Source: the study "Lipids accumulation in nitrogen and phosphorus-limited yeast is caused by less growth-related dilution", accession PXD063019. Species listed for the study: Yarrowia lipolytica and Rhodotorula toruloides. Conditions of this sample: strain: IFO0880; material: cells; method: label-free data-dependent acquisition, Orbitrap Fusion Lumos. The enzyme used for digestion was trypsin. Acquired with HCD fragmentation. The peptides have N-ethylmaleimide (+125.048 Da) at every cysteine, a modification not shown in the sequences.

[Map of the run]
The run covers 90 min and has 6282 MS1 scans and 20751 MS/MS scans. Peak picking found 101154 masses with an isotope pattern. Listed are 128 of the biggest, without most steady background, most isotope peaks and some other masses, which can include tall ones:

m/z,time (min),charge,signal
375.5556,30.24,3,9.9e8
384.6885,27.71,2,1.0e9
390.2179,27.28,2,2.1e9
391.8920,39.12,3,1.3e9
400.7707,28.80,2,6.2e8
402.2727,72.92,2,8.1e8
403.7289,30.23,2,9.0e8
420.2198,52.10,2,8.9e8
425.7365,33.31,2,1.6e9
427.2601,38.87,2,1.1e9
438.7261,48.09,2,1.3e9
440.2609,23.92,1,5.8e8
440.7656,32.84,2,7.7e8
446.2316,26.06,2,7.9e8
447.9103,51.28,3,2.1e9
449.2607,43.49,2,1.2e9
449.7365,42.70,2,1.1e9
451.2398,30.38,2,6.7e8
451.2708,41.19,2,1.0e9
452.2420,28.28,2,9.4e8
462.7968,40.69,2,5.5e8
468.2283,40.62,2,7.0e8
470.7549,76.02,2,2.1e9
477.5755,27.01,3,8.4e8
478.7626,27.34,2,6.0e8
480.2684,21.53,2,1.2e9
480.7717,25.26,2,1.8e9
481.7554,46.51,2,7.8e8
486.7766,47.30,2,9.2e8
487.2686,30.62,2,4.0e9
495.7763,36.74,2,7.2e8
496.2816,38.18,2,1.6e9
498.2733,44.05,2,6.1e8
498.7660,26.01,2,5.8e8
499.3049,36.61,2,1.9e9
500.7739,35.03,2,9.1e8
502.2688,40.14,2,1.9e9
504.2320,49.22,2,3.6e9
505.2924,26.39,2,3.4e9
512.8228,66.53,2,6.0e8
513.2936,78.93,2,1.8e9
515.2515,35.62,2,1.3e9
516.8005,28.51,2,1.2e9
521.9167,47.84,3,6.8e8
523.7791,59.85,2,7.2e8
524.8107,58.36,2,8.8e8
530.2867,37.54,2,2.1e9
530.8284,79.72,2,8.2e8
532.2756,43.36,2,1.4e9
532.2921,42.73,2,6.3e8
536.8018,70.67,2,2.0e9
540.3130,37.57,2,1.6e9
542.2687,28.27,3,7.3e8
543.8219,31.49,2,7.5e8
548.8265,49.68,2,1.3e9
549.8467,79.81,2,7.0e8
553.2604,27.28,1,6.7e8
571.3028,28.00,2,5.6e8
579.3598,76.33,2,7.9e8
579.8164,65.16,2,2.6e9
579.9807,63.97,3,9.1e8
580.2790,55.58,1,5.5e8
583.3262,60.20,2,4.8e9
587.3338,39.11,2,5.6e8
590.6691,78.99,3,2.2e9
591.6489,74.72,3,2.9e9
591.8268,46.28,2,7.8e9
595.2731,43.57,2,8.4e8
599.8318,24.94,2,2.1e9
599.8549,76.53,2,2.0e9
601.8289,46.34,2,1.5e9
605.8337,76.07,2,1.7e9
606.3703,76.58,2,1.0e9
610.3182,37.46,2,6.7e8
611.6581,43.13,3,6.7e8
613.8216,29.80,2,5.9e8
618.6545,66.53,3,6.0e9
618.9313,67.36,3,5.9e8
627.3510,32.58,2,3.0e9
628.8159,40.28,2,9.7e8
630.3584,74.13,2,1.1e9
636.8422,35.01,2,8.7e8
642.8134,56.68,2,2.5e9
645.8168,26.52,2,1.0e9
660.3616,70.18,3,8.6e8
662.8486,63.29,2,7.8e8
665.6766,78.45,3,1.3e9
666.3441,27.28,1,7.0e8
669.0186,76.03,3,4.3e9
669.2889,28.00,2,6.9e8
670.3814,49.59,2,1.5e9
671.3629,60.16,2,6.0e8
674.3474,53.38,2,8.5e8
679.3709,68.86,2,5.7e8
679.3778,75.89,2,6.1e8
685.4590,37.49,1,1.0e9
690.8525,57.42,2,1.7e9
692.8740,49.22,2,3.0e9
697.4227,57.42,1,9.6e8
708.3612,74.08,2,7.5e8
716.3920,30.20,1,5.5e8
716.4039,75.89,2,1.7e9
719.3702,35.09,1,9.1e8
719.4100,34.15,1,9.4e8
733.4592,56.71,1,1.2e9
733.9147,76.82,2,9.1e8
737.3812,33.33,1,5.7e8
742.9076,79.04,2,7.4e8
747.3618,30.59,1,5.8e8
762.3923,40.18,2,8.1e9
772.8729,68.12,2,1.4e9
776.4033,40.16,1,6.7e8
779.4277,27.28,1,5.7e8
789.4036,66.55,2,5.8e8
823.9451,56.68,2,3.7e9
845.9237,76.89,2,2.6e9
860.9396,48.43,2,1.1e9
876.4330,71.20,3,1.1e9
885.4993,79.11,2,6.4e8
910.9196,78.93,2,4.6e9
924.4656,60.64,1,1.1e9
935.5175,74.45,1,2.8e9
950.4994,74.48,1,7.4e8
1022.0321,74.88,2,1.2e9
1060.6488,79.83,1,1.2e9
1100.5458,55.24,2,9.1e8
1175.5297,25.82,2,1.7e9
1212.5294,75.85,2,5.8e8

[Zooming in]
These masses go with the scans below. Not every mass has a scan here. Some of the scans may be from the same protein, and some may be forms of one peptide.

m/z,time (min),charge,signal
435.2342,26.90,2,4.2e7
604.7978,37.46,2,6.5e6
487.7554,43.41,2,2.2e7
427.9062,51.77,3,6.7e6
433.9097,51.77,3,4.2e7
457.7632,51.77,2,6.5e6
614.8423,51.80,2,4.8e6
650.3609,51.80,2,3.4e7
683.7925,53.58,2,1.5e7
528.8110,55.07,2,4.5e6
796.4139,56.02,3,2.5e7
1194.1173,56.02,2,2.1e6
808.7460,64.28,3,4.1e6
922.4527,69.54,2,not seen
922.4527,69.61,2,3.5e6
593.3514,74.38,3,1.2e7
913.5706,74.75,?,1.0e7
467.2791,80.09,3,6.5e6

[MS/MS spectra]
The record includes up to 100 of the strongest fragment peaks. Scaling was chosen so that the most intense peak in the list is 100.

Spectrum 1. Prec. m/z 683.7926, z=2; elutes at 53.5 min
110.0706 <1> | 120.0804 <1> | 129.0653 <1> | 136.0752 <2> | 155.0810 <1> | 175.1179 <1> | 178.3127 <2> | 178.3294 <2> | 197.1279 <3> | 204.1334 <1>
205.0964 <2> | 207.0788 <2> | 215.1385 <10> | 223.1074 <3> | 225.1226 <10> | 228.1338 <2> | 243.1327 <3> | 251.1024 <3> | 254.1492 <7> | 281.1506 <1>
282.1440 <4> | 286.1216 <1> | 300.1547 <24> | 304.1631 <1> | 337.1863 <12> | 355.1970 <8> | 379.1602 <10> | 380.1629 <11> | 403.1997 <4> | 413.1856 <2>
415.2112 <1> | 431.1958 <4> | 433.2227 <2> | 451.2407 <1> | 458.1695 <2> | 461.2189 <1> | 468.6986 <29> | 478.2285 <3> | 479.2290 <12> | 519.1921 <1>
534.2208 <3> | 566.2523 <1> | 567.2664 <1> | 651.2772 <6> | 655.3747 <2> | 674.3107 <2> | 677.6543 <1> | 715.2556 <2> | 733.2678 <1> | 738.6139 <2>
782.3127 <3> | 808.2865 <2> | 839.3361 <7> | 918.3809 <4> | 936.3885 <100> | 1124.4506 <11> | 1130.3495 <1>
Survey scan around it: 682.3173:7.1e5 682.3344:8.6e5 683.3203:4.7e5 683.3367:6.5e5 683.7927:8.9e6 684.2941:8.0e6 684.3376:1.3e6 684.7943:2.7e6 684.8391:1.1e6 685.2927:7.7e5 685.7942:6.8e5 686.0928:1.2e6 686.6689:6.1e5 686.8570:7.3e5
Ranking: {"ELGMPGMGDGSMGK": 0.99}
Source protein: Lysophospholipase NTE1 (FGENESH: predicted gene_5.496, A0A0K3CEY8)
Marked peaks:
204.1334  y2
479.2290  y5
651.2772  y7
782.3127  y8
839.3361  y9
936.3885  y10
468.6986  y10^2+
534.2208  y11^2+
1124.4506  y12
243.1327  b2
300.1547  b3
431.1958  b4
461.2189  y5-H2O
918.3809  y10-H2O
225.1226  b2-H2O
282.1440  b3-H2O
413.1856  b4-H2O
567.2664  b6-H2O
215.1385  a2
403.1997  a4
155.0810  internal PG
286.1216  internal GMP
458.1695  internal PGMGD

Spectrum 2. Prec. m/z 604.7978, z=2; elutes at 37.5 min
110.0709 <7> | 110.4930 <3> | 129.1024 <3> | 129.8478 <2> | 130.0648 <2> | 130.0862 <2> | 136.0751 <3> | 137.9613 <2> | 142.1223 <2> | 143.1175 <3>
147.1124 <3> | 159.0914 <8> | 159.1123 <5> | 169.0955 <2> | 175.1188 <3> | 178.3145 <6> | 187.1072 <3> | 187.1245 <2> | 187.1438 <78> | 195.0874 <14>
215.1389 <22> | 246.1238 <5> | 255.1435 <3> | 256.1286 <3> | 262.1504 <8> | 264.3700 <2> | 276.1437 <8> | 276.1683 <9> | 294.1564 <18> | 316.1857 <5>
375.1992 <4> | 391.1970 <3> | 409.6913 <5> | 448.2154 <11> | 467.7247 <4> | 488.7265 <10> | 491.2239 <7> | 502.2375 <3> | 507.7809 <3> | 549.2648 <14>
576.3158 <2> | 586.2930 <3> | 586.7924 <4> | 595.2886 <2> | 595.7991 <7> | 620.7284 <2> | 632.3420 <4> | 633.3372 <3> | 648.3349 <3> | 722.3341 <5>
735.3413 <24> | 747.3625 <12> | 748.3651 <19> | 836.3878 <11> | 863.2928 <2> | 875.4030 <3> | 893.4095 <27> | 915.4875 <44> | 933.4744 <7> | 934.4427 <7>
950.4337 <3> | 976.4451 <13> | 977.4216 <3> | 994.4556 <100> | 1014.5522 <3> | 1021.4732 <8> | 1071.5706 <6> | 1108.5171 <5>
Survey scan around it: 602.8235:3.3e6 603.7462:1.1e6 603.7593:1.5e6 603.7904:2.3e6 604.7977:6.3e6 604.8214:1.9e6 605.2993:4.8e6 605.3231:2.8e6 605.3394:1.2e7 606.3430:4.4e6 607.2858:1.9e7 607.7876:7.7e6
Ranking: {"TITGTWTGESR": 0.99}
Source protein: BY PROTMAP: gi|647401991|emb|CDR48298.1| RHTO0S17e00672g1_1 [Rhodosporidium toruloides] (FGENESH: predicted gene_13.122, A0A0K3CT76)
Marked peaks:
175.1188  y1
262.1504  y2
391.1970  y3
448.2154  y4
549.2648  y5
735.3413  y6
836.3878  y7
893.4095  y8
994.4556  y9
215.1389  b2
316.1857  b3
409.6913  y7-H2O^2+
875.4030  y8-H2O
976.4451  y9-H2O
488.7265  y9-H2O^2+
187.1438  a2
595.7991  precursor-H2O^2+
159.0914  immonium W

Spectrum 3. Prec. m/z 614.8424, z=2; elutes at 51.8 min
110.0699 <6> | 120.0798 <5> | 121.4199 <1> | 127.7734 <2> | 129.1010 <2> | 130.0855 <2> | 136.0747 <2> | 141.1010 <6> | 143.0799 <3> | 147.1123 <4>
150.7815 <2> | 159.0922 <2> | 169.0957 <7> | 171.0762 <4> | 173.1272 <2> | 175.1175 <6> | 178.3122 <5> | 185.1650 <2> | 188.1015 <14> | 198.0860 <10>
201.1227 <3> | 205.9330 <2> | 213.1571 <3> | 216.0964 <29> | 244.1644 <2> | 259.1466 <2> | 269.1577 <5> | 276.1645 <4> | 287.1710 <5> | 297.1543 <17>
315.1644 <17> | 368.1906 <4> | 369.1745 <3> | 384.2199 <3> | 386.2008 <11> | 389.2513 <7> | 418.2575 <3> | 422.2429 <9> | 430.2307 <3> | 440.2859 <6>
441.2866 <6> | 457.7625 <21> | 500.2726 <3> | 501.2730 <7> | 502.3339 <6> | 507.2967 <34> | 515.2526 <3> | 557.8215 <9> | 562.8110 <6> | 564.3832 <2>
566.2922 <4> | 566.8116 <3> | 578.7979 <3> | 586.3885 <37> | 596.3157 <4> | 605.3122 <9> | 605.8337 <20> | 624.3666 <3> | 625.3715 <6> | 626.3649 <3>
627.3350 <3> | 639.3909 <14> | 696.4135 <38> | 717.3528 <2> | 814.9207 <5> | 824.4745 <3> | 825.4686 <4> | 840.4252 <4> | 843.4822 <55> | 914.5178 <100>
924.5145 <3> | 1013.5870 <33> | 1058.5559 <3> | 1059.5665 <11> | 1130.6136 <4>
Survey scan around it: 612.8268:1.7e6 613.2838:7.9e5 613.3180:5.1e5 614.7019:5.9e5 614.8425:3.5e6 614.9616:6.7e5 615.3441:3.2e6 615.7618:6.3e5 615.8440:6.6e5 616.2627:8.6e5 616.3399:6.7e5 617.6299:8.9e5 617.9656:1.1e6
Ranking: {"NTVAFGHILTR": 0.99}
Source protein: 3-oxoacyl-[acyl-carrier-protein] reductase (AAT19DRAFT_10551, A0A2S9ZZ46)
Marked peaks:
175.1175  y1
276.1645  y2
389.2513  y3
502.3339  y4
639.3909  y5
696.4135  y6
843.4822  y7
422.2429  y7^2+
914.5178  y8
457.7625  y8^2+
1013.5870  y9
507.2967  y9^2+
557.8215  y10^2+
216.0964  b2
315.1644  b3
386.2008  b4
840.4252  b8
825.4686  y7-H2O
198.0860  b2-H2O
297.1543  b3-H2O
368.1906  b4-H2O
369.1745  b4-NH3
515.2526  b5-H2O
188.1015  a2
287.1710  a3
605.8337  precursor-H2O^2+
173.1272  internal TV-CO
201.1227  internal TV
110.0699  immonium H
120.0798  immonium F

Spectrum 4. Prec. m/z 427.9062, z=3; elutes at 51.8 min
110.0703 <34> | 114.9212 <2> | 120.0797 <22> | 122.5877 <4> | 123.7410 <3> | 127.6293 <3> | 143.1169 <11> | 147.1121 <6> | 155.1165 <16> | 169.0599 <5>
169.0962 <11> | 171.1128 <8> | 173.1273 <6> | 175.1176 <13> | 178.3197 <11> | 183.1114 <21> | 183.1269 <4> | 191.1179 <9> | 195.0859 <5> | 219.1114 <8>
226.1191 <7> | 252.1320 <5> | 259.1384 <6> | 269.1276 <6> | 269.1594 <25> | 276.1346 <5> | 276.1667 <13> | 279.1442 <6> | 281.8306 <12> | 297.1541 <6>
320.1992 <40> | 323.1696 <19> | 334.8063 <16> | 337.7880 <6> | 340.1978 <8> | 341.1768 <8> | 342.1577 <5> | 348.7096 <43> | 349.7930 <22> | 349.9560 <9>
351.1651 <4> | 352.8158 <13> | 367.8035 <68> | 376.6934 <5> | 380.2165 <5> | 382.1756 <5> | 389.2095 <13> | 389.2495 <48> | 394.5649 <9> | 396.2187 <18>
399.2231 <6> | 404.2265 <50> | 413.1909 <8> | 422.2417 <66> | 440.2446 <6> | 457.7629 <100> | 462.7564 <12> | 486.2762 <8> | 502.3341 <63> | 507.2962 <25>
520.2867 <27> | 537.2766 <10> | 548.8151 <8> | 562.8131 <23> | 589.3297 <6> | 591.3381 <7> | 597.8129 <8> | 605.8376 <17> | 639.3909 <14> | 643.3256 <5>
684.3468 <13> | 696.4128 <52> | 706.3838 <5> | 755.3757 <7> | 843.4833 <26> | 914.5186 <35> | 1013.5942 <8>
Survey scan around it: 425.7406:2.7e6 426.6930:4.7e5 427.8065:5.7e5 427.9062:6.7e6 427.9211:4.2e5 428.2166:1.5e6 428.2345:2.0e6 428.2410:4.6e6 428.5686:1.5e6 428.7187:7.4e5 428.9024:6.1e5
Against scan 3, this peptide measures about 53.03 Da heavier. Recurring here: that scan's y5, y6, y7, y7^2+, y8, y8^2+, y9 and y9^2+. Shifted by that mass: that scan's b2 to 269.1276 (b3 here).
Ranking: {"ANT[Dehydrated]VAFGHILTR": 0.90}
Source protein: 3-oxoacyl-[acyl-carrier-protein] reductase (AAT19DRAFT_10551, A0A2S9ZZ46)
Marked peaks:
175.1176  y1
276.1667  y2
389.2495  y3
502.3341  y4
639.3909  y5
320.1992  y5^2+
696.4128  y6
348.7096  y6^2+
843.4833  y7
422.2417  y7^2+
914.5186  y8
457.7629  y8^2+
1013.5942  y9
507.2962  y9^2+
548.8151  y10^2+
605.8376  y11^2+
404.2265  y11^3+
269.1276  b3
643.3256  b7
259.1384  y2-NH3
340.1978  y6-NH3^2+
169.0599  b2-NH3
351.1651  b4-NH3
382.1756  b8-NH3^2+
143.1169  internal VA-CO
155.1165  internal T[Dehydrated]V-CO
171.1128  internal VA
183.1114  internal T[Dehydrated]V
191.1179  internal AF-CO
195.0859  internal GH
219.1114  internal AF
276.1346  internal AFG
279.1442  internal NT[Dehydrated]V-H2O
297.1541  internal NT[Dehydrated]V
342.1577  internal FGH
413.1909  internal AFGH
110.0703  immonium H
120.0797  immonium F

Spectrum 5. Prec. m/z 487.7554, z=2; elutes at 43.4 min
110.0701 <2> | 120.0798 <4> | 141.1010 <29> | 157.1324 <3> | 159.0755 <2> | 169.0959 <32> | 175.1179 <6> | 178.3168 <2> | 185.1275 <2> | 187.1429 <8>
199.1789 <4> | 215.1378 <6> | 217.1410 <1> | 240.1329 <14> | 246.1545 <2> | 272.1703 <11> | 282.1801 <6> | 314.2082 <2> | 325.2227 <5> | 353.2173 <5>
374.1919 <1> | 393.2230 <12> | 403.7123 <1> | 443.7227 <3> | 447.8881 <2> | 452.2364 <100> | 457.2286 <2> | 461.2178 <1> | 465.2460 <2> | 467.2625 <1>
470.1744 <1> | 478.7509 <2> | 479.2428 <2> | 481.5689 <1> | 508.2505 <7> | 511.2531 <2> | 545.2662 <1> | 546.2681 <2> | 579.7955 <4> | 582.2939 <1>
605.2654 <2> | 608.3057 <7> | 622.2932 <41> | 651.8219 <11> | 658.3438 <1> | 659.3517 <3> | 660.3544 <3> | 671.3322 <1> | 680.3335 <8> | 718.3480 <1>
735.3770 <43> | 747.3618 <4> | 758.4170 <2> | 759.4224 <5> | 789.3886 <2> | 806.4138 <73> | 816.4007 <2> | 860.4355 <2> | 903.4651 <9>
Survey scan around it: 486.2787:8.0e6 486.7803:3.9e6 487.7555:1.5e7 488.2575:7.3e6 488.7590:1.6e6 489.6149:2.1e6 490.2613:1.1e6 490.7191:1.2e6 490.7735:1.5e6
Ranking: {"APALNDFAR": 0.99}
Source protein: Lysophospholipase NTE1 (FGENESH: predicted gene_5.496, A0A0K3CEY8)
Marked peaks:
175.1179  y1
246.1545  y2
393.2230  y3
508.2505  y4
622.2932  y5
735.3770  y6
806.4138  y7
403.7123  y7^2+
903.4651  y8
452.2364  y8^2+
169.0959  b2
240.1329  b3
353.2173  b4
467.2625  b5
605.2654  y5-NH3
718.3480  y6-NH3
789.3886  y7-NH3
443.7227  y8-NH3^2+
141.1010  a2
325.2227  a4
478.7509  precursor-H2O^2+
479.2428  precursor-NH3^2+
157.1324  internal AL-CO
185.1275  internal AL
282.1801  internal PAL
511.2531  internal PALND
120.0798  immonium F

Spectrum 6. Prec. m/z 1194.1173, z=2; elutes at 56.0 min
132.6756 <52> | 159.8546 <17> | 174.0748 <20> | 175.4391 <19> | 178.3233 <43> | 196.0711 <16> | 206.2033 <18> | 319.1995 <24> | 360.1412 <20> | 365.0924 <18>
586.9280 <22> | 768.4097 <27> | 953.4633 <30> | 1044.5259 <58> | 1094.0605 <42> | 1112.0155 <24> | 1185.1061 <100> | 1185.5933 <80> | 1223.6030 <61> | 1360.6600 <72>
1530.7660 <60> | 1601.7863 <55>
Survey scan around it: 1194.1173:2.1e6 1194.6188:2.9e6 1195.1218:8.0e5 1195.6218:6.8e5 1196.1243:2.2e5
Ranking: {"SIVNVSSVAGLHGNVGQTNYATAK": 0.90}
Source protein: 3-oxoacyl-[acyl-carrier-protein] reductase (AAT19DRAFT_10551, A0A2S9ZZ46)
Marked peaks:
319.1995  y3
953.4633  y9
1223.6030  y12
1360.6600  y13
1530.7660  y15
1044.5259  y21^2+
1094.0605  y22^2+
1185.1061  precursor-H2O^2+

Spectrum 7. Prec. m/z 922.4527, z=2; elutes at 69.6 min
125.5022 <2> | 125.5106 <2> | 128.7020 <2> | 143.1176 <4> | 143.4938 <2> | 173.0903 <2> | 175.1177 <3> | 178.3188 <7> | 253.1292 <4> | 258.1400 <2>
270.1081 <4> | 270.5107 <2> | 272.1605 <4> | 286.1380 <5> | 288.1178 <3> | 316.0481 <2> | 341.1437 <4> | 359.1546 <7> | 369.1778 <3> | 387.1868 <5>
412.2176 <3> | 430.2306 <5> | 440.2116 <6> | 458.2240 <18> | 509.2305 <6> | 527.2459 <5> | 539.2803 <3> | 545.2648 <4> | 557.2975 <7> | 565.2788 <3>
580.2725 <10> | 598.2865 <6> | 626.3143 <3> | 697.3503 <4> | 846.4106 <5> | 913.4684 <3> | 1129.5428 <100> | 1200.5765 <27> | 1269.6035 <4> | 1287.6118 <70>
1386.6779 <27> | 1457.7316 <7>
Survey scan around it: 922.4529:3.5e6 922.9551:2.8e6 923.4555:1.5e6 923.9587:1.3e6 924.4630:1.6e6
Ranking: {"VADTAVSAPWTQTCIR": 0.99}
Source protein: Lysophospholipase NTE1 (FGENESH: predicted gene_5.496, A0A0K3CEY8)
Marked peaks:
175.1177  y1
846.4106  y6
1129.5428  y8
565.2788  y8^2+
1200.5765  y9
1287.6118  y10
1386.6779  y11
1457.7316  y12
286.1380  b3
387.1868  b4
458.2240  b5
557.2975  b6
1269.6035  y10-H2O
369.1778  b4-H2O
440.2116  b5-H2O
539.2803  b6-H2O
626.3143  b7-H2O
697.3503  b8-H2O
143.1176  a2
258.1400  a3
430.2306  a5
173.0903  internal TA
270.1081  internal ADT-H2O
272.1605  internal TAV
288.1178  internal ADT
359.1546  internal ADTA

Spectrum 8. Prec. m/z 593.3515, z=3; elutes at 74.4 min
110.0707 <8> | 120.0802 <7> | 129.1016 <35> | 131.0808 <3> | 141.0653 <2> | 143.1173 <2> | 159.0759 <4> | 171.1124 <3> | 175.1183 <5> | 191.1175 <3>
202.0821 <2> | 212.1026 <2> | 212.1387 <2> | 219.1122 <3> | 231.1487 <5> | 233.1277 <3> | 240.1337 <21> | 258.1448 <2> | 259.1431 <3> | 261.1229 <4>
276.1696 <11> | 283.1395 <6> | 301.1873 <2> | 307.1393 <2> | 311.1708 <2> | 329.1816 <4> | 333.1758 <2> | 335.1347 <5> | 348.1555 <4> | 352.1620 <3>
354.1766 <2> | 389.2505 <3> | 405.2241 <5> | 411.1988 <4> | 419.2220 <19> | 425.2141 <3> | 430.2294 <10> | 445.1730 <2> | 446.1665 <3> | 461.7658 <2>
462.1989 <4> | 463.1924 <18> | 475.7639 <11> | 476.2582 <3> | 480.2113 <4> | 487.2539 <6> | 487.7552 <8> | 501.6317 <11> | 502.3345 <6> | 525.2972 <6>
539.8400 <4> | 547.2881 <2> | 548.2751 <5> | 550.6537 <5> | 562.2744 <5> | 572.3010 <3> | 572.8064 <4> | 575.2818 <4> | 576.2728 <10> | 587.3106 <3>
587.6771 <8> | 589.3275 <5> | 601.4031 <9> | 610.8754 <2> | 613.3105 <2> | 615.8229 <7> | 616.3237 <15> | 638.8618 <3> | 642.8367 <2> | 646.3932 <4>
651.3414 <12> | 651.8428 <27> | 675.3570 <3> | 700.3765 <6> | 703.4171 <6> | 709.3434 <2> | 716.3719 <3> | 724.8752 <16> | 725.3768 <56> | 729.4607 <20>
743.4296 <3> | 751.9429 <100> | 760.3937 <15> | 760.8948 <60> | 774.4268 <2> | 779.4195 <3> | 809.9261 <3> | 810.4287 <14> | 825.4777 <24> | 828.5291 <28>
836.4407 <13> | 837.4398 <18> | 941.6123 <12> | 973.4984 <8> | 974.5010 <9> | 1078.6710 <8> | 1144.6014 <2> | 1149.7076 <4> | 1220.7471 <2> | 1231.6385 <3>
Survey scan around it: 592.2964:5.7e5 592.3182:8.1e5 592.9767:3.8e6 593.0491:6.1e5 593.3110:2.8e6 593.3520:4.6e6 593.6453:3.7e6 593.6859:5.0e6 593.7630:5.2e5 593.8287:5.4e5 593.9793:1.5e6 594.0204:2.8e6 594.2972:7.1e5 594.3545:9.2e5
Ranking: {"KFPNAAAHIVQVILTR": 0.99}
Source protein: Lysophospholipase NTE1 (FGENESH: predicted gene_5.496, A0A0K3CEY8)
Marked peaks:
175.1183  y1
389.2505  y3
502.3345  y4
601.4031  y5
729.4607  y6
828.5291  y7
941.6123  y8
1078.6710  y9
539.8400  y9^2+
1149.7076  y10
1220.7471  y11
610.8754  y11^2+
646.3932  y12^2+
703.4171  y13^2+
501.6317  y14^3+
825.4777  y15^2+
550.6537  y15^3+
276.1696  b2
700.3765  b7
837.4398  b8
419.2220  b8^2+
475.7639  b9^2+
525.2972  b10^2+
589.3275  b11^2+
638.8618  b12^2+
751.9429  b14^2+
259.1431  b2-NH3
743.4296  b14-NH3^2+
587.6771  precursor-NH3^3+
283.1395  internal PNA
354.1766  internal PNAA
425.2141  internal PNAAA
562.2744  internal PNAAAH
110.0707  immonium H
120.0802  immonium F

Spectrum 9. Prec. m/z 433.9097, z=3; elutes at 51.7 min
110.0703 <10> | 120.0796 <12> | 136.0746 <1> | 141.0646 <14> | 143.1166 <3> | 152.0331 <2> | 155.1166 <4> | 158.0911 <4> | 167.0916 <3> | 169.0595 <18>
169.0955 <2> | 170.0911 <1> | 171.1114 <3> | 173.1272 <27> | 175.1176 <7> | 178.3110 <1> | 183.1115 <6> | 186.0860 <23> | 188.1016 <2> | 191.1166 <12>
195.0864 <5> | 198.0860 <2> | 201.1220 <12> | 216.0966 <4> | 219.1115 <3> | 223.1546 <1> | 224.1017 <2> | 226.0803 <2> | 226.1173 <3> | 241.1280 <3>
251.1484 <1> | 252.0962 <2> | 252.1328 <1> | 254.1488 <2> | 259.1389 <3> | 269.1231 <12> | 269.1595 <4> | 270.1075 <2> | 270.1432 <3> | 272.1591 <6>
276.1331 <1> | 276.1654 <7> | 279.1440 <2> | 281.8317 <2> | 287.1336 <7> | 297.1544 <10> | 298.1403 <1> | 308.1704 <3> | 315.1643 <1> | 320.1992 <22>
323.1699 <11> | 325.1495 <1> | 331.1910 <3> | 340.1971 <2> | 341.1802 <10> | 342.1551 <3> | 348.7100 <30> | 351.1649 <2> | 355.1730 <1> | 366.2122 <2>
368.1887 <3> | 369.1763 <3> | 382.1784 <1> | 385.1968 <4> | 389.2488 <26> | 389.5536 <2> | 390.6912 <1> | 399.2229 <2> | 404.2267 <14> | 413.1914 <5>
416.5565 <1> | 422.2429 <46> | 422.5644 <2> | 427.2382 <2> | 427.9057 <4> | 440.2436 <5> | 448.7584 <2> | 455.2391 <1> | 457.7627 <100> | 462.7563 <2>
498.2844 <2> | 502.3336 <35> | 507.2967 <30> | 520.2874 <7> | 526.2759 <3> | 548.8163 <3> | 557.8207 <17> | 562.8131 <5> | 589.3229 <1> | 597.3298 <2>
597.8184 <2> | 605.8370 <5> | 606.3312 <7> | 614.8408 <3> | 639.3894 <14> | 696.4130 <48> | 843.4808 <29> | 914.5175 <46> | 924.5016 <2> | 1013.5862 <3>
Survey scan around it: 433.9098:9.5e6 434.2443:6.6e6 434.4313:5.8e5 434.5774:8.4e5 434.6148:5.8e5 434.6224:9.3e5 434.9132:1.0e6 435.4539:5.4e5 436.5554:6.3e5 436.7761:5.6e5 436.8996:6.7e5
Against scan 4, this peptide measures about 18.01 Da heavier. The peaks in common include that scan's y6, y6^2+, y7, y7^2+, y8, y8^2+, y9 and y9^2+. Moved by the same mass, divided by the ion's charge: scan 4's b3 to 287.1336, y10^2+ to 557.8207, y11^2+ to 614.8408.
Ranking: {"ANTVAFGHILTR": 0.99}
Source protein: 3-oxoacyl-[acyl-carrier-protein] reductase (AAT19DRAFT_10551, A0A2S9ZZ46)
Marked peaks:
175.1176  y1
276.1654  y2
389.2488  y3
502.3336  y4
639.3894  y5
320.1992  y5^2+
696.4130  y6
348.7100  y6^2+
843.4808  y7
422.2429  y7^2+
914.5175  y8
457.7627  y8^2+
1013.5862  y9
507.2967  y9^2+
557.8207  y10^2+
614.8408  y11^2+
186.0860  b2
287.1336  b3
340.1971  y6-NH3^2+
448.7584  y8-H2O^2+
548.8163  y10-H2O^2+
605.8370  y11-H2O^2+
606.3312  y11-NH3^2+
169.0595  b2-NH3
269.1231  b3-H2O
270.1075  b3-NH3
368.1887  b4-H2O
369.1763  b4-NH3
390.6912  b8-H2O^2+
158.0911  a2
259.1389  a3
427.9057  precursor-H2O^3+
143.1166  internal VA-CO
167.0916  internal GH-CO
171.1114  internal VA
173.1272  internal TV-CO
183.1115  internal TV-H2O
188.1016  internal NT-CO
191.1166  internal AF-CO
195.0864  internal GH
198.0860  internal NT-H2O
201.1220  internal TV
216.0966  internal NT
219.1115  internal AF
223.1546  internal HI-CO
251.1484  internal HI
254.1488  internal TVA-H2O
272.1591  internal TVA
276.1331  internal AFG
297.1544  internal NTV-H2O
308.1704  internal GHI
315.1643  internal NTV
342.1551  internal FGH
413.1914  internal AFGH
455.2391  internal FGHI
110.0703  immonium H
120.0796  immonium F

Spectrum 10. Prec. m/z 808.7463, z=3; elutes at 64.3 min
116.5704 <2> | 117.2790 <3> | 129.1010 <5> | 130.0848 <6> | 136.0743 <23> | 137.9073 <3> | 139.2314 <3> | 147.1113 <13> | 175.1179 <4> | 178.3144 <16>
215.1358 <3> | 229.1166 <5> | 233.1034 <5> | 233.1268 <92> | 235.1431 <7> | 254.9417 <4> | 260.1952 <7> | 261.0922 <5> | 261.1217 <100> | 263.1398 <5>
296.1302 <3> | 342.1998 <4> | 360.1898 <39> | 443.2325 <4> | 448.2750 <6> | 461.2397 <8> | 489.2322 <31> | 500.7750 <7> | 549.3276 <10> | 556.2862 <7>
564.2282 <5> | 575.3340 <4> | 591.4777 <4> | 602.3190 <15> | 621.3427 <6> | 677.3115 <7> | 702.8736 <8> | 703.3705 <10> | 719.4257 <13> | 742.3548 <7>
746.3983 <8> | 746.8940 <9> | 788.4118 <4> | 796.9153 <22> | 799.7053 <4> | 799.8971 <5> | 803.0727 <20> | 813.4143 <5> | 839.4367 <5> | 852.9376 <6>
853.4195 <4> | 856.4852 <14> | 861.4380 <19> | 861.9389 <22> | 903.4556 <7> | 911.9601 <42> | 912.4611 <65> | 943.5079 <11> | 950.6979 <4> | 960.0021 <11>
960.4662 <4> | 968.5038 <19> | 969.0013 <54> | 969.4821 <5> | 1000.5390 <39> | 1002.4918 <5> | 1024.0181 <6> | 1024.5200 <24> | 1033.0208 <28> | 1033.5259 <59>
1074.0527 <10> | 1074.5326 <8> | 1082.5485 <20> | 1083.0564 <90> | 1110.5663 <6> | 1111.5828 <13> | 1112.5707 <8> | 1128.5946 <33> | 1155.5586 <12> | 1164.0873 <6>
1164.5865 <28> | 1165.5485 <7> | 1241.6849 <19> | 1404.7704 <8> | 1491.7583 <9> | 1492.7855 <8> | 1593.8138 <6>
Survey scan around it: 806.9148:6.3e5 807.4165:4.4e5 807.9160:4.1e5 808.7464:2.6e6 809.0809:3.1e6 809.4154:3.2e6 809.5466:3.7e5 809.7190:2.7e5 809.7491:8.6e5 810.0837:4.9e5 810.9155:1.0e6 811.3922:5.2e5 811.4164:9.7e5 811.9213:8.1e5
Ranking: {"PYVELTETSYIQGSHGLTSTIK": 0.99}
Source protein: BY PROTMAP: gi|647401991|emb|CDR48298.1| RHTO0S17e00672g1_1 [Rhodosporidium toruloides] (FGENESH: predicted gene_13.122, A0A0K3CT76)
Marked peaks:
147.1113  y1
260.1952  y2
448.2750  y4
549.3276  y5
719.4257  y7
856.4852  y8
943.5079  y9
1000.5390  y10
500.7750  y10^2+
1128.5946  y11
1241.6849  y12
621.3427  y12^2+
702.8736  y13^2+
1491.7583  y14
746.3983  y14^2+
796.9153  y15^2+
861.4380  y16^2+
911.9601  y17^2+
968.5038  y18^2+
1033.0208  y19^2+
1082.5485  y20^2+
1164.0873  y21^2+
261.1217  b2
360.1898  b3
489.2322  b4
602.3190  b5
703.3705  b6
129.1010  y1-H2O
130.0848  y1-NH3
1111.5828  y11-NH3
556.2862  y11-NH3^2+
788.4118  y15-NH3^2+
903.4556  y17-NH3^2+
960.0021  y18-NH3^2+
1024.0181  y19-H2O^2+
1024.5200  y19-NH3^2+
1074.0527  y20-NH3^2+
1155.5586  y21-NH3^2+
1165.5485  b10-H2O
233.1268  a2
461.2397  a4
803.0727  precursor-NH3^3+
229.1166  internal VE
235.1431  internal YV-CO
263.1398  internal YV
342.1998  internal VEL
136.0743  immonium Y
746.8940  y14^2+ isotope
861.9389  y16^2+ isotope
912.4611  y17^2+ isotope
1033.5259  y19^2+ isotope

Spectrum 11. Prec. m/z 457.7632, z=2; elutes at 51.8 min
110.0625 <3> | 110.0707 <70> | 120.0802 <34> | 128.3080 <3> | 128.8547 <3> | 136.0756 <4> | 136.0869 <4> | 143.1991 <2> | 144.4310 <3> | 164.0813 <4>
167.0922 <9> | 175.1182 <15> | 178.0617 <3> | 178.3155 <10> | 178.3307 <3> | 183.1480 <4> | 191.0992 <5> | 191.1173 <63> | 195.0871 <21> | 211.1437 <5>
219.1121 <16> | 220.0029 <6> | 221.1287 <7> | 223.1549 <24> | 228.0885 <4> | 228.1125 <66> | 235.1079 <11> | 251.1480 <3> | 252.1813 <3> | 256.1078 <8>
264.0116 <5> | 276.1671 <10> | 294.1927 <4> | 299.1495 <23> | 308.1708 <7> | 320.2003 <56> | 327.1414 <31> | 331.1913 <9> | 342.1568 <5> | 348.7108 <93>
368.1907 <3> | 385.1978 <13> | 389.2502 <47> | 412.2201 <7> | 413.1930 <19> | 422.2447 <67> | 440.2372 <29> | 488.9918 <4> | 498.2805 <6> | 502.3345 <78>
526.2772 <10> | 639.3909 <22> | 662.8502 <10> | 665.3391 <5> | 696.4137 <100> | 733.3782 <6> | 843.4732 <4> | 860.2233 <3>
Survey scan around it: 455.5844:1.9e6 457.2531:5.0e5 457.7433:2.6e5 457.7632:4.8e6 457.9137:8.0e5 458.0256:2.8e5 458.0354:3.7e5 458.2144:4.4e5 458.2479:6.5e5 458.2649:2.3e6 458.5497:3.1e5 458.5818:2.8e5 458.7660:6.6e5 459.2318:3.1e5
Relative to scan 3, the neutral mass is about 314.16 Da lighter. The peaks in common include scan 3's y1, y2, y3, y4, y5, y6 and y7^2+. Moved by the same mass: that scan's b8 to 526.2772 (b5 here).
Ranking: {"AFGHILTR": 0.99}
Source protein: 3-oxoacyl-[acyl-carrier-protein] reductase (AAT19DRAFT_10551, A0A2S9ZZ46)
Marked peaks:
175.1182  y1
276.1671  y2
389.2502  y3
502.3345  y4
639.3909  y5
320.2003  y5^2+
696.4137  y6
348.7108  y6^2+
422.2447  y7^2+
219.1121  b2
413.1930  b4
526.2772  b5
191.1173  a2
385.1978  a4
498.2805  a5
167.0922  internal GH-CO
195.0871  internal GH
223.1549  internal HI-CO
251.1480  internal HI
308.1708  internal GHI
342.1568  internal FGH
110.0707  immonium H
120.0802  immonium F

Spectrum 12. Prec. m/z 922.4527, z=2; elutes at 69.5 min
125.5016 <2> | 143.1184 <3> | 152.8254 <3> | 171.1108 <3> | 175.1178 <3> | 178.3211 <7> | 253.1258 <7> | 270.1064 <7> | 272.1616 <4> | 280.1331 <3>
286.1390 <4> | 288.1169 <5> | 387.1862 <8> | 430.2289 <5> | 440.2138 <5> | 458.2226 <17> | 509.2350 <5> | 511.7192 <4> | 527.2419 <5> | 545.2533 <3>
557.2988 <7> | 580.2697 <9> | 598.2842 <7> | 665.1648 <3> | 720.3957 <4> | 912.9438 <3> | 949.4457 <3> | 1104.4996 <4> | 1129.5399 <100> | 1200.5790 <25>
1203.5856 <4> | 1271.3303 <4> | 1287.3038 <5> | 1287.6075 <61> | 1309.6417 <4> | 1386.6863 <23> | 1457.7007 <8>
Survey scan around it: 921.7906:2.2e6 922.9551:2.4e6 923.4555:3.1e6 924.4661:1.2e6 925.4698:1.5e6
Same precursor as scan 7 and at about the same time. Recurring here: that scan's b4, b5, y1, y8, y9, y10, y11 and y12.
Ranking: {"VADTAVSAPWTQTCIR": 0.99}
Source protein: Lysophospholipase NTE1 (FGENESH: predicted gene_5.496, A0A0K3CEY8)
Marked peaks:
175.1178  y1
1129.5399  y8
1200.5790  y9
1287.6075  y10
1386.6863  y11
1457.7007  y12
171.1108  b2
286.1390  b3
387.1862  b4
458.2226  b5
440.2138  b5-H2O
143.1184  a2
430.2289  a5
270.1064  internal ADT-H2O
272.1616  internal TAV
288.1169  internal ADT

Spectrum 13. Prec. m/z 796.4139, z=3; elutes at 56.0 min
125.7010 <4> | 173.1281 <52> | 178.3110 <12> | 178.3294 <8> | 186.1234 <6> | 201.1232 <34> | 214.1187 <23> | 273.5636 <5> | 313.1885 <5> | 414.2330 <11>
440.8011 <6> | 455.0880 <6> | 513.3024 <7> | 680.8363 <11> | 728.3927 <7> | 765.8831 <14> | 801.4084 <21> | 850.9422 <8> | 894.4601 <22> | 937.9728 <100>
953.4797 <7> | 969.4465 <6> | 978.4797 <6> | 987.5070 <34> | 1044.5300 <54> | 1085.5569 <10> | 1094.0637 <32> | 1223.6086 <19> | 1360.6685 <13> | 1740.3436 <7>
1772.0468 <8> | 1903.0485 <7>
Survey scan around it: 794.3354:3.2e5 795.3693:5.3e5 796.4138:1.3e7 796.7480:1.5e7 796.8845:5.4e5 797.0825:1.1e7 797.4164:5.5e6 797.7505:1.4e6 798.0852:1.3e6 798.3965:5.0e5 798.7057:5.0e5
Same neutral mass as scan 6, at another charge and at about the same time. Recurring here: that scan's y9, y12, y13, y21^2+ and y22^2+.
Ranking: {"SIVNVSSVAGLHGNVGQTNYATAK": 0.99}
Source protein: 3-oxoacyl-[acyl-carrier-protein] reductase (AAT19DRAFT_10551, A0A2S9ZZ46)
Marked peaks:
953.4797  y9
1223.6086  y12
1360.6685  y13
680.8363  y13^2+
765.8831  y15^2+
801.4084  y16^2+
850.9422  y17^2+
894.4601  y18^2+
937.9728  y19^2+
987.5070  y20^2+
1044.5300  y21^2+
1094.0637  y22^2+
201.1232  b2
414.2330  b4
513.3024  b5
1085.5569  b22^2+
173.1281  a2
186.1234  internal VN-CO
214.1187  internal VN
313.1885  internal VNV

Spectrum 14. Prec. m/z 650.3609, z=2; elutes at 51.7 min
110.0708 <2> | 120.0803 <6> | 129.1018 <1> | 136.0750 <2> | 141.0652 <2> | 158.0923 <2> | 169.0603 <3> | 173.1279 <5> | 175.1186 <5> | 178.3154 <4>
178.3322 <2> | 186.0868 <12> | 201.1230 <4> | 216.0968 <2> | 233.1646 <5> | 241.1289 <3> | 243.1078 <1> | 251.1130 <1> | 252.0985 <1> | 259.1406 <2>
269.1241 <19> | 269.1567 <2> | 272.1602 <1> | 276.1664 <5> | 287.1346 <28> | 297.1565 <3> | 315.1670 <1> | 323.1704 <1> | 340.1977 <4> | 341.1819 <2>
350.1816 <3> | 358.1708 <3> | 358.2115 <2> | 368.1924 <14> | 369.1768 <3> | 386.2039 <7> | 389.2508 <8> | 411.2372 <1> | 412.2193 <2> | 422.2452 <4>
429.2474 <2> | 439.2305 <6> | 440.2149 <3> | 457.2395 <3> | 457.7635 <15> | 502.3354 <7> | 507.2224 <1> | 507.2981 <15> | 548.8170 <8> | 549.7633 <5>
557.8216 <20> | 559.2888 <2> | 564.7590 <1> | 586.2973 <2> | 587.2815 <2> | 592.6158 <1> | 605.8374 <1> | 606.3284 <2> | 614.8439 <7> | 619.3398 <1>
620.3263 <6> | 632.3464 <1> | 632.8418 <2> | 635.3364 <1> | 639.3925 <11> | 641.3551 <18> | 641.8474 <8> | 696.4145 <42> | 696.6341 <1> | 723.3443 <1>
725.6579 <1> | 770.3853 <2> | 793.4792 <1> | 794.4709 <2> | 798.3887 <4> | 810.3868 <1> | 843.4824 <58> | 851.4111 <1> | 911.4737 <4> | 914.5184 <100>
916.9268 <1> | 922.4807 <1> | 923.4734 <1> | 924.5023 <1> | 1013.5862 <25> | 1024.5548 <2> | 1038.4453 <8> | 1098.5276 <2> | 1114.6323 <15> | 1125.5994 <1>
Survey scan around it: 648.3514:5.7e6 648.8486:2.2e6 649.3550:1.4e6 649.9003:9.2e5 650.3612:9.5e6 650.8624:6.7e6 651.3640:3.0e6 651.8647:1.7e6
Same neutral mass as scan 9, at another charge and at about the same time. Shared peaks include scan 9's y7, y7^2+, y8, y8^2+, y9, y9^2+, y10^2+ and y11^2+.
Ranking: {"ANTVAFGHILTR": 0.99}
Source protein: 3-oxoacyl-[acyl-carrier-protein] reductase (AAT19DRAFT_10551, A0A2S9ZZ46)
Marked peaks:
175.1186  y1
276.1664  y2
389.2508  y3
502.3354  y4
639.3925  y5
696.4145  y6
843.4824  y7
422.2452  y7^2+
914.5184  y8
457.7635  y8^2+
1013.5862  y9
507.2981  y9^2+
1114.6323  y10
557.8216  y10^2+
614.8439  y11^2+
186.0868  b2
287.1346  b3
386.2039  b4
457.2395  b5
798.3887  b8
911.4737  b9
1024.5548  b10
1125.5994  b11
340.1977  y6-NH3^2+
548.8170  y10-H2O^2+
605.8374  y11-H2O^2+
606.3284  y11-NH3^2+
169.0603  b2-NH3
269.1241  b3-H2O
368.1924  b4-H2O
369.1768  b4-NH3
439.2305  b5-H2O
440.2149  b5-NH3
586.2973  b6-H2O
587.2815  b6-NH3
158.0923  a2
259.1406  a3
429.2474  a5
641.3551  precursor-H2O^2+
641.8474  precursor-NH3^2+
173.1279  internal TV-CO
201.1230  internal TV
216.0968  internal NT
272.1602  internal TVA
297.1565  internal NTV-H2O
315.1670  internal NTV
110.0708  immonium H
120.0803  immonium F

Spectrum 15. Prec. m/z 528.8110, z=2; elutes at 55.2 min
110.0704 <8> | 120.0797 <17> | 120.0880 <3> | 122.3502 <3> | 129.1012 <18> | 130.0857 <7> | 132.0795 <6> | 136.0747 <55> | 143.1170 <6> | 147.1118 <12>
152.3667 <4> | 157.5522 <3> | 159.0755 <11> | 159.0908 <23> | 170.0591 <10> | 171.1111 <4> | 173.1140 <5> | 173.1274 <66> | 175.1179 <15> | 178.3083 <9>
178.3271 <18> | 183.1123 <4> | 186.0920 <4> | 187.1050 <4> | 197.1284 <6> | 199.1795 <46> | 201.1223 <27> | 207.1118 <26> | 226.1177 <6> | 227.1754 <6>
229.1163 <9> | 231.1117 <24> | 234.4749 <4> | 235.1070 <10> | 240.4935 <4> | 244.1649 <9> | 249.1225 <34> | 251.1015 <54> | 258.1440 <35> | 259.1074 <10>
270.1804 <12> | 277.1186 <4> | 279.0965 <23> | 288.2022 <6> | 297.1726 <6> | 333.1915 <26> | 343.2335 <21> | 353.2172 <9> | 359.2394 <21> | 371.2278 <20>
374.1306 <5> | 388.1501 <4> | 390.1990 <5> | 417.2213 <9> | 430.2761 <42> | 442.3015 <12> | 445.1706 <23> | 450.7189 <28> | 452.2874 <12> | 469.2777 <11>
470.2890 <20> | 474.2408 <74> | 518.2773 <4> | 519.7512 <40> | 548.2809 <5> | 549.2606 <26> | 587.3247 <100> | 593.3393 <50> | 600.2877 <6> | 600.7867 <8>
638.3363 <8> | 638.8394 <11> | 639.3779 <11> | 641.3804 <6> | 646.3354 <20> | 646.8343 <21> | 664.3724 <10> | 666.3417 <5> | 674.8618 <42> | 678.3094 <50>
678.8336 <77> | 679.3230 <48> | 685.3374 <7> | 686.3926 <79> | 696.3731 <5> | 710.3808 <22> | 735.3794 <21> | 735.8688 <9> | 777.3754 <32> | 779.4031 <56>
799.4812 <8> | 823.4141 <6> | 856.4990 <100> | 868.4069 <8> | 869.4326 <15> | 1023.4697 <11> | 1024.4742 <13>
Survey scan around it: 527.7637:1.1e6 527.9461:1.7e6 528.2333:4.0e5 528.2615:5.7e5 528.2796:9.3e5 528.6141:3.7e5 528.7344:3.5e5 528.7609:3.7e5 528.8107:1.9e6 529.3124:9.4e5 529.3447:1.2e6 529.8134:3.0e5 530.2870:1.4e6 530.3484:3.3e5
Ranking: {"SIGLVLGGGGAR": 0.99}
Source protein: Lysophospholipase NTE1 (FGENESH: predicted gene_5.496, A0A0K3CEY8)
Marked peaks:
175.1179  y1
417.2213  y5
474.2408  y6
587.3247  y7
686.3926  y8
799.4812  y9
856.4990  y10
201.1223  b2
258.1440  b3
371.2278  b4
183.1123  b2-H2O
353.2172  b4-H2O
452.2874  b5-H2O
173.1274  a2
343.2335  a4
270.1804  internal GLV

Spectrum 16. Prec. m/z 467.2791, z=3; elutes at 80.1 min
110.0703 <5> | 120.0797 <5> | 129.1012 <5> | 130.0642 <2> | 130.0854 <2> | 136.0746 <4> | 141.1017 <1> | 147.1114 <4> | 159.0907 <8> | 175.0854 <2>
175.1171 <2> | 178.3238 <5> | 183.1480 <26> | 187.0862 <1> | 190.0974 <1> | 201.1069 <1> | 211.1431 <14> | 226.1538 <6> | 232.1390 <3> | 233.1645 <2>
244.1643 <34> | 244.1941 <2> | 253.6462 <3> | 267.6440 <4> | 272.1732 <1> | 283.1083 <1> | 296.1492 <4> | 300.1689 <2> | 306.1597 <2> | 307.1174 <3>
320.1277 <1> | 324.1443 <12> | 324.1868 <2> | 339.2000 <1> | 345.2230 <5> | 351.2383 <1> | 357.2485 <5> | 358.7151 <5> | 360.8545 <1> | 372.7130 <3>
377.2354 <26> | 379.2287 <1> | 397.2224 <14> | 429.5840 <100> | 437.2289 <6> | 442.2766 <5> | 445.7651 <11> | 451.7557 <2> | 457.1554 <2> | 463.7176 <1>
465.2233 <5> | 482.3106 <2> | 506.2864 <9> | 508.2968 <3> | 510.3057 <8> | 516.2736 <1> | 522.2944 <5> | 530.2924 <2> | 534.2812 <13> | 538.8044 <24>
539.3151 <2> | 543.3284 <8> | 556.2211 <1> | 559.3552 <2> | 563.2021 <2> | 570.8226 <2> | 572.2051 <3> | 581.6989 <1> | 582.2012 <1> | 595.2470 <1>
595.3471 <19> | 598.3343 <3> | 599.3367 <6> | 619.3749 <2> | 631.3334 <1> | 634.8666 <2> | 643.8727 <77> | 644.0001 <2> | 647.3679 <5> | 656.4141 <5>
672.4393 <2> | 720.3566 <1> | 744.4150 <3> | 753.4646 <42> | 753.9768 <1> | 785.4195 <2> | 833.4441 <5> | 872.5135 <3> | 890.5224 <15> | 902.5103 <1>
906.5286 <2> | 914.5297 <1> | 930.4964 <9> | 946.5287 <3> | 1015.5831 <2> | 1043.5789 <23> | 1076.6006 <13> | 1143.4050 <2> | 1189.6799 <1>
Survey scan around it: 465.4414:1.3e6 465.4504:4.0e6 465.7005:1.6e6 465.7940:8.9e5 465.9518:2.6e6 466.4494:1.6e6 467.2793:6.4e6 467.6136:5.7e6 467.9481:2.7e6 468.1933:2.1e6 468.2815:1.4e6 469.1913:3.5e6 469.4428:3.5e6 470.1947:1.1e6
Ranking: {"IPIWHPLWLPK": 0.99}
Source protein: Lipase 2 (Rt10032_c02g1194, A0A511K9X0)
Marked peaks:
147.1114  y1
244.1643  y2
357.2485  y3
543.3284  y4
656.4141  y5
753.4646  y6
377.2354  y6^2+
890.5224  y7
445.7651  y7^2+
1076.6006  y8
538.8044  y8^2+
1189.6799  y9
595.3471  y9^2+
643.8727  y10^2+
429.5840  y10^3+
211.1431  b2
510.3057  b4
647.3679  b5
324.1868  b5^2+
744.4150  b6
372.7130  b6^2+
1043.5789  b8
522.2944  b8^2+
129.1012  y1-H2O
130.0854  y1-NH3
226.1538  y2-H2O
530.2924  y8-NH3^2+
183.1480  a2
482.3106  a4
1015.5831  a8
272.1732  internal IW-CO
296.1492  internal WH-CO
300.1689  internal IW
324.1443  internal WH
397.2224  internal PIW
437.2289  internal IWH
534.2812  internal PIWH
631.3334  internal PIWHP
110.0703  immonium H
159.0907  immonium W

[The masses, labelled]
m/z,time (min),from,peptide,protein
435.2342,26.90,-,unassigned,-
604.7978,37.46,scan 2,TITGTWTGESR,BY PROTMAP: gi|647401991|emb|CDR48298.1| RHTO0S17e00672g1_1 [Rhodosporidium toruloides] (A0A0K3CT76)
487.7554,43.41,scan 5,APALNDFAR,Lysophospholipase NTE1 (A0A0K3CEY8)
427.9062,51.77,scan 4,ANT[Dehydrated]VAFGHILTR,3-oxoacyl-[acyl-carrier-protein] reductase (A0A2S9ZZ46)
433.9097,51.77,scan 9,ANTVAFGHILTR,3-oxoacyl-[acyl-carrier-protein] reductase (A0A2S9ZZ46)
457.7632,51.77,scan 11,AFGHILTR,3-oxoacyl-[acyl-carrier-protein] reductase (A0A2S9ZZ46)
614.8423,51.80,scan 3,NTVAFGHILTR,3-oxoacyl-[acyl-carrier-protein] reductase (A0A2S9ZZ46)
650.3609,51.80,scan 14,ANTVAFGHILTR,3-oxoacyl-[acyl-carrier-protein] reductase (A0A2S9ZZ46)
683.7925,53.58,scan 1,ELGMPGMGDGSMGK,Lysophospholipase NTE1 (A0A0K3CEY8)
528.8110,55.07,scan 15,SIGLVLGGGGAR,Lysophospholipase NTE1 (A0A0K3CEY8)
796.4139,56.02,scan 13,SIVNVSSVAGLHGNVGQTNYATAK,3-oxoacyl-[acyl-carrier-protein] reductase (A0A2S9ZZ46)
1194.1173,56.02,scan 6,SIVNVSSVAGLHGNVGQTNYATAK,3-oxoacyl-[acyl-carrier-protein] reductase (A0A2S9ZZ46)
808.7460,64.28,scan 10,PYVELTETSYIQGSHGLTSTIK,BY PROTMAP: gi|647401991|emb|CDR48298.1| RHTO0S17e00672g1_1 [Rhodosporidium toruloides] (A0A0K3CT76)
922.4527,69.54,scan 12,VADTAVSAPWTQTCIR,Lysophospholipase NTE1 (A0A0K3CEY8)
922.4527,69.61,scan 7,VADTAVSAPWTQTCIR,Lysophospholipase NTE1 (A0A0K3CEY8)
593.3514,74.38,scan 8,KFPNAAAHIVQVILTR,Lysophospholipase NTE1 (A0A0K3CEY8)
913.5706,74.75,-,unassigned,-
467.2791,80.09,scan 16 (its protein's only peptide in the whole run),IPIWHPLWLPK,Lipase 2 (A0A511K9X0) (rests on one peptide)

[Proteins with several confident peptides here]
- Scans 1, 5, 7, 8, 12 and 15: 5 peptides of Lysophospholipase NTE1 (FGENESH: predicted gene_5.496, A0A0K3CEY8). These scans cover residues 497-512, 1147-1160, 1239-1254, 1368-1376 and 1385-1396 of its 1677 residues.
- Scans 2 and 10: 2 peptides of BY PROTMAP: gi|647401991|emb|CDR48298.1| RHTO0S17e00672g1_1 [Rhodosporidium toruloides] (FGENESH: predicted gene_13.122, A0A0K3CT76). These scans cover residues 199-220 and 249-259 of its 378 residues.
- Scans 3, 4, 6, 9, 11, 13 and 14: 4 peptides of 3-oxoacyl-[acyl-carrier-protein] reductase (AAT19DRAFT_10551, A0A2S9ZZ46). These scans cover residues 164-187 and 208-219 of its 297 residues.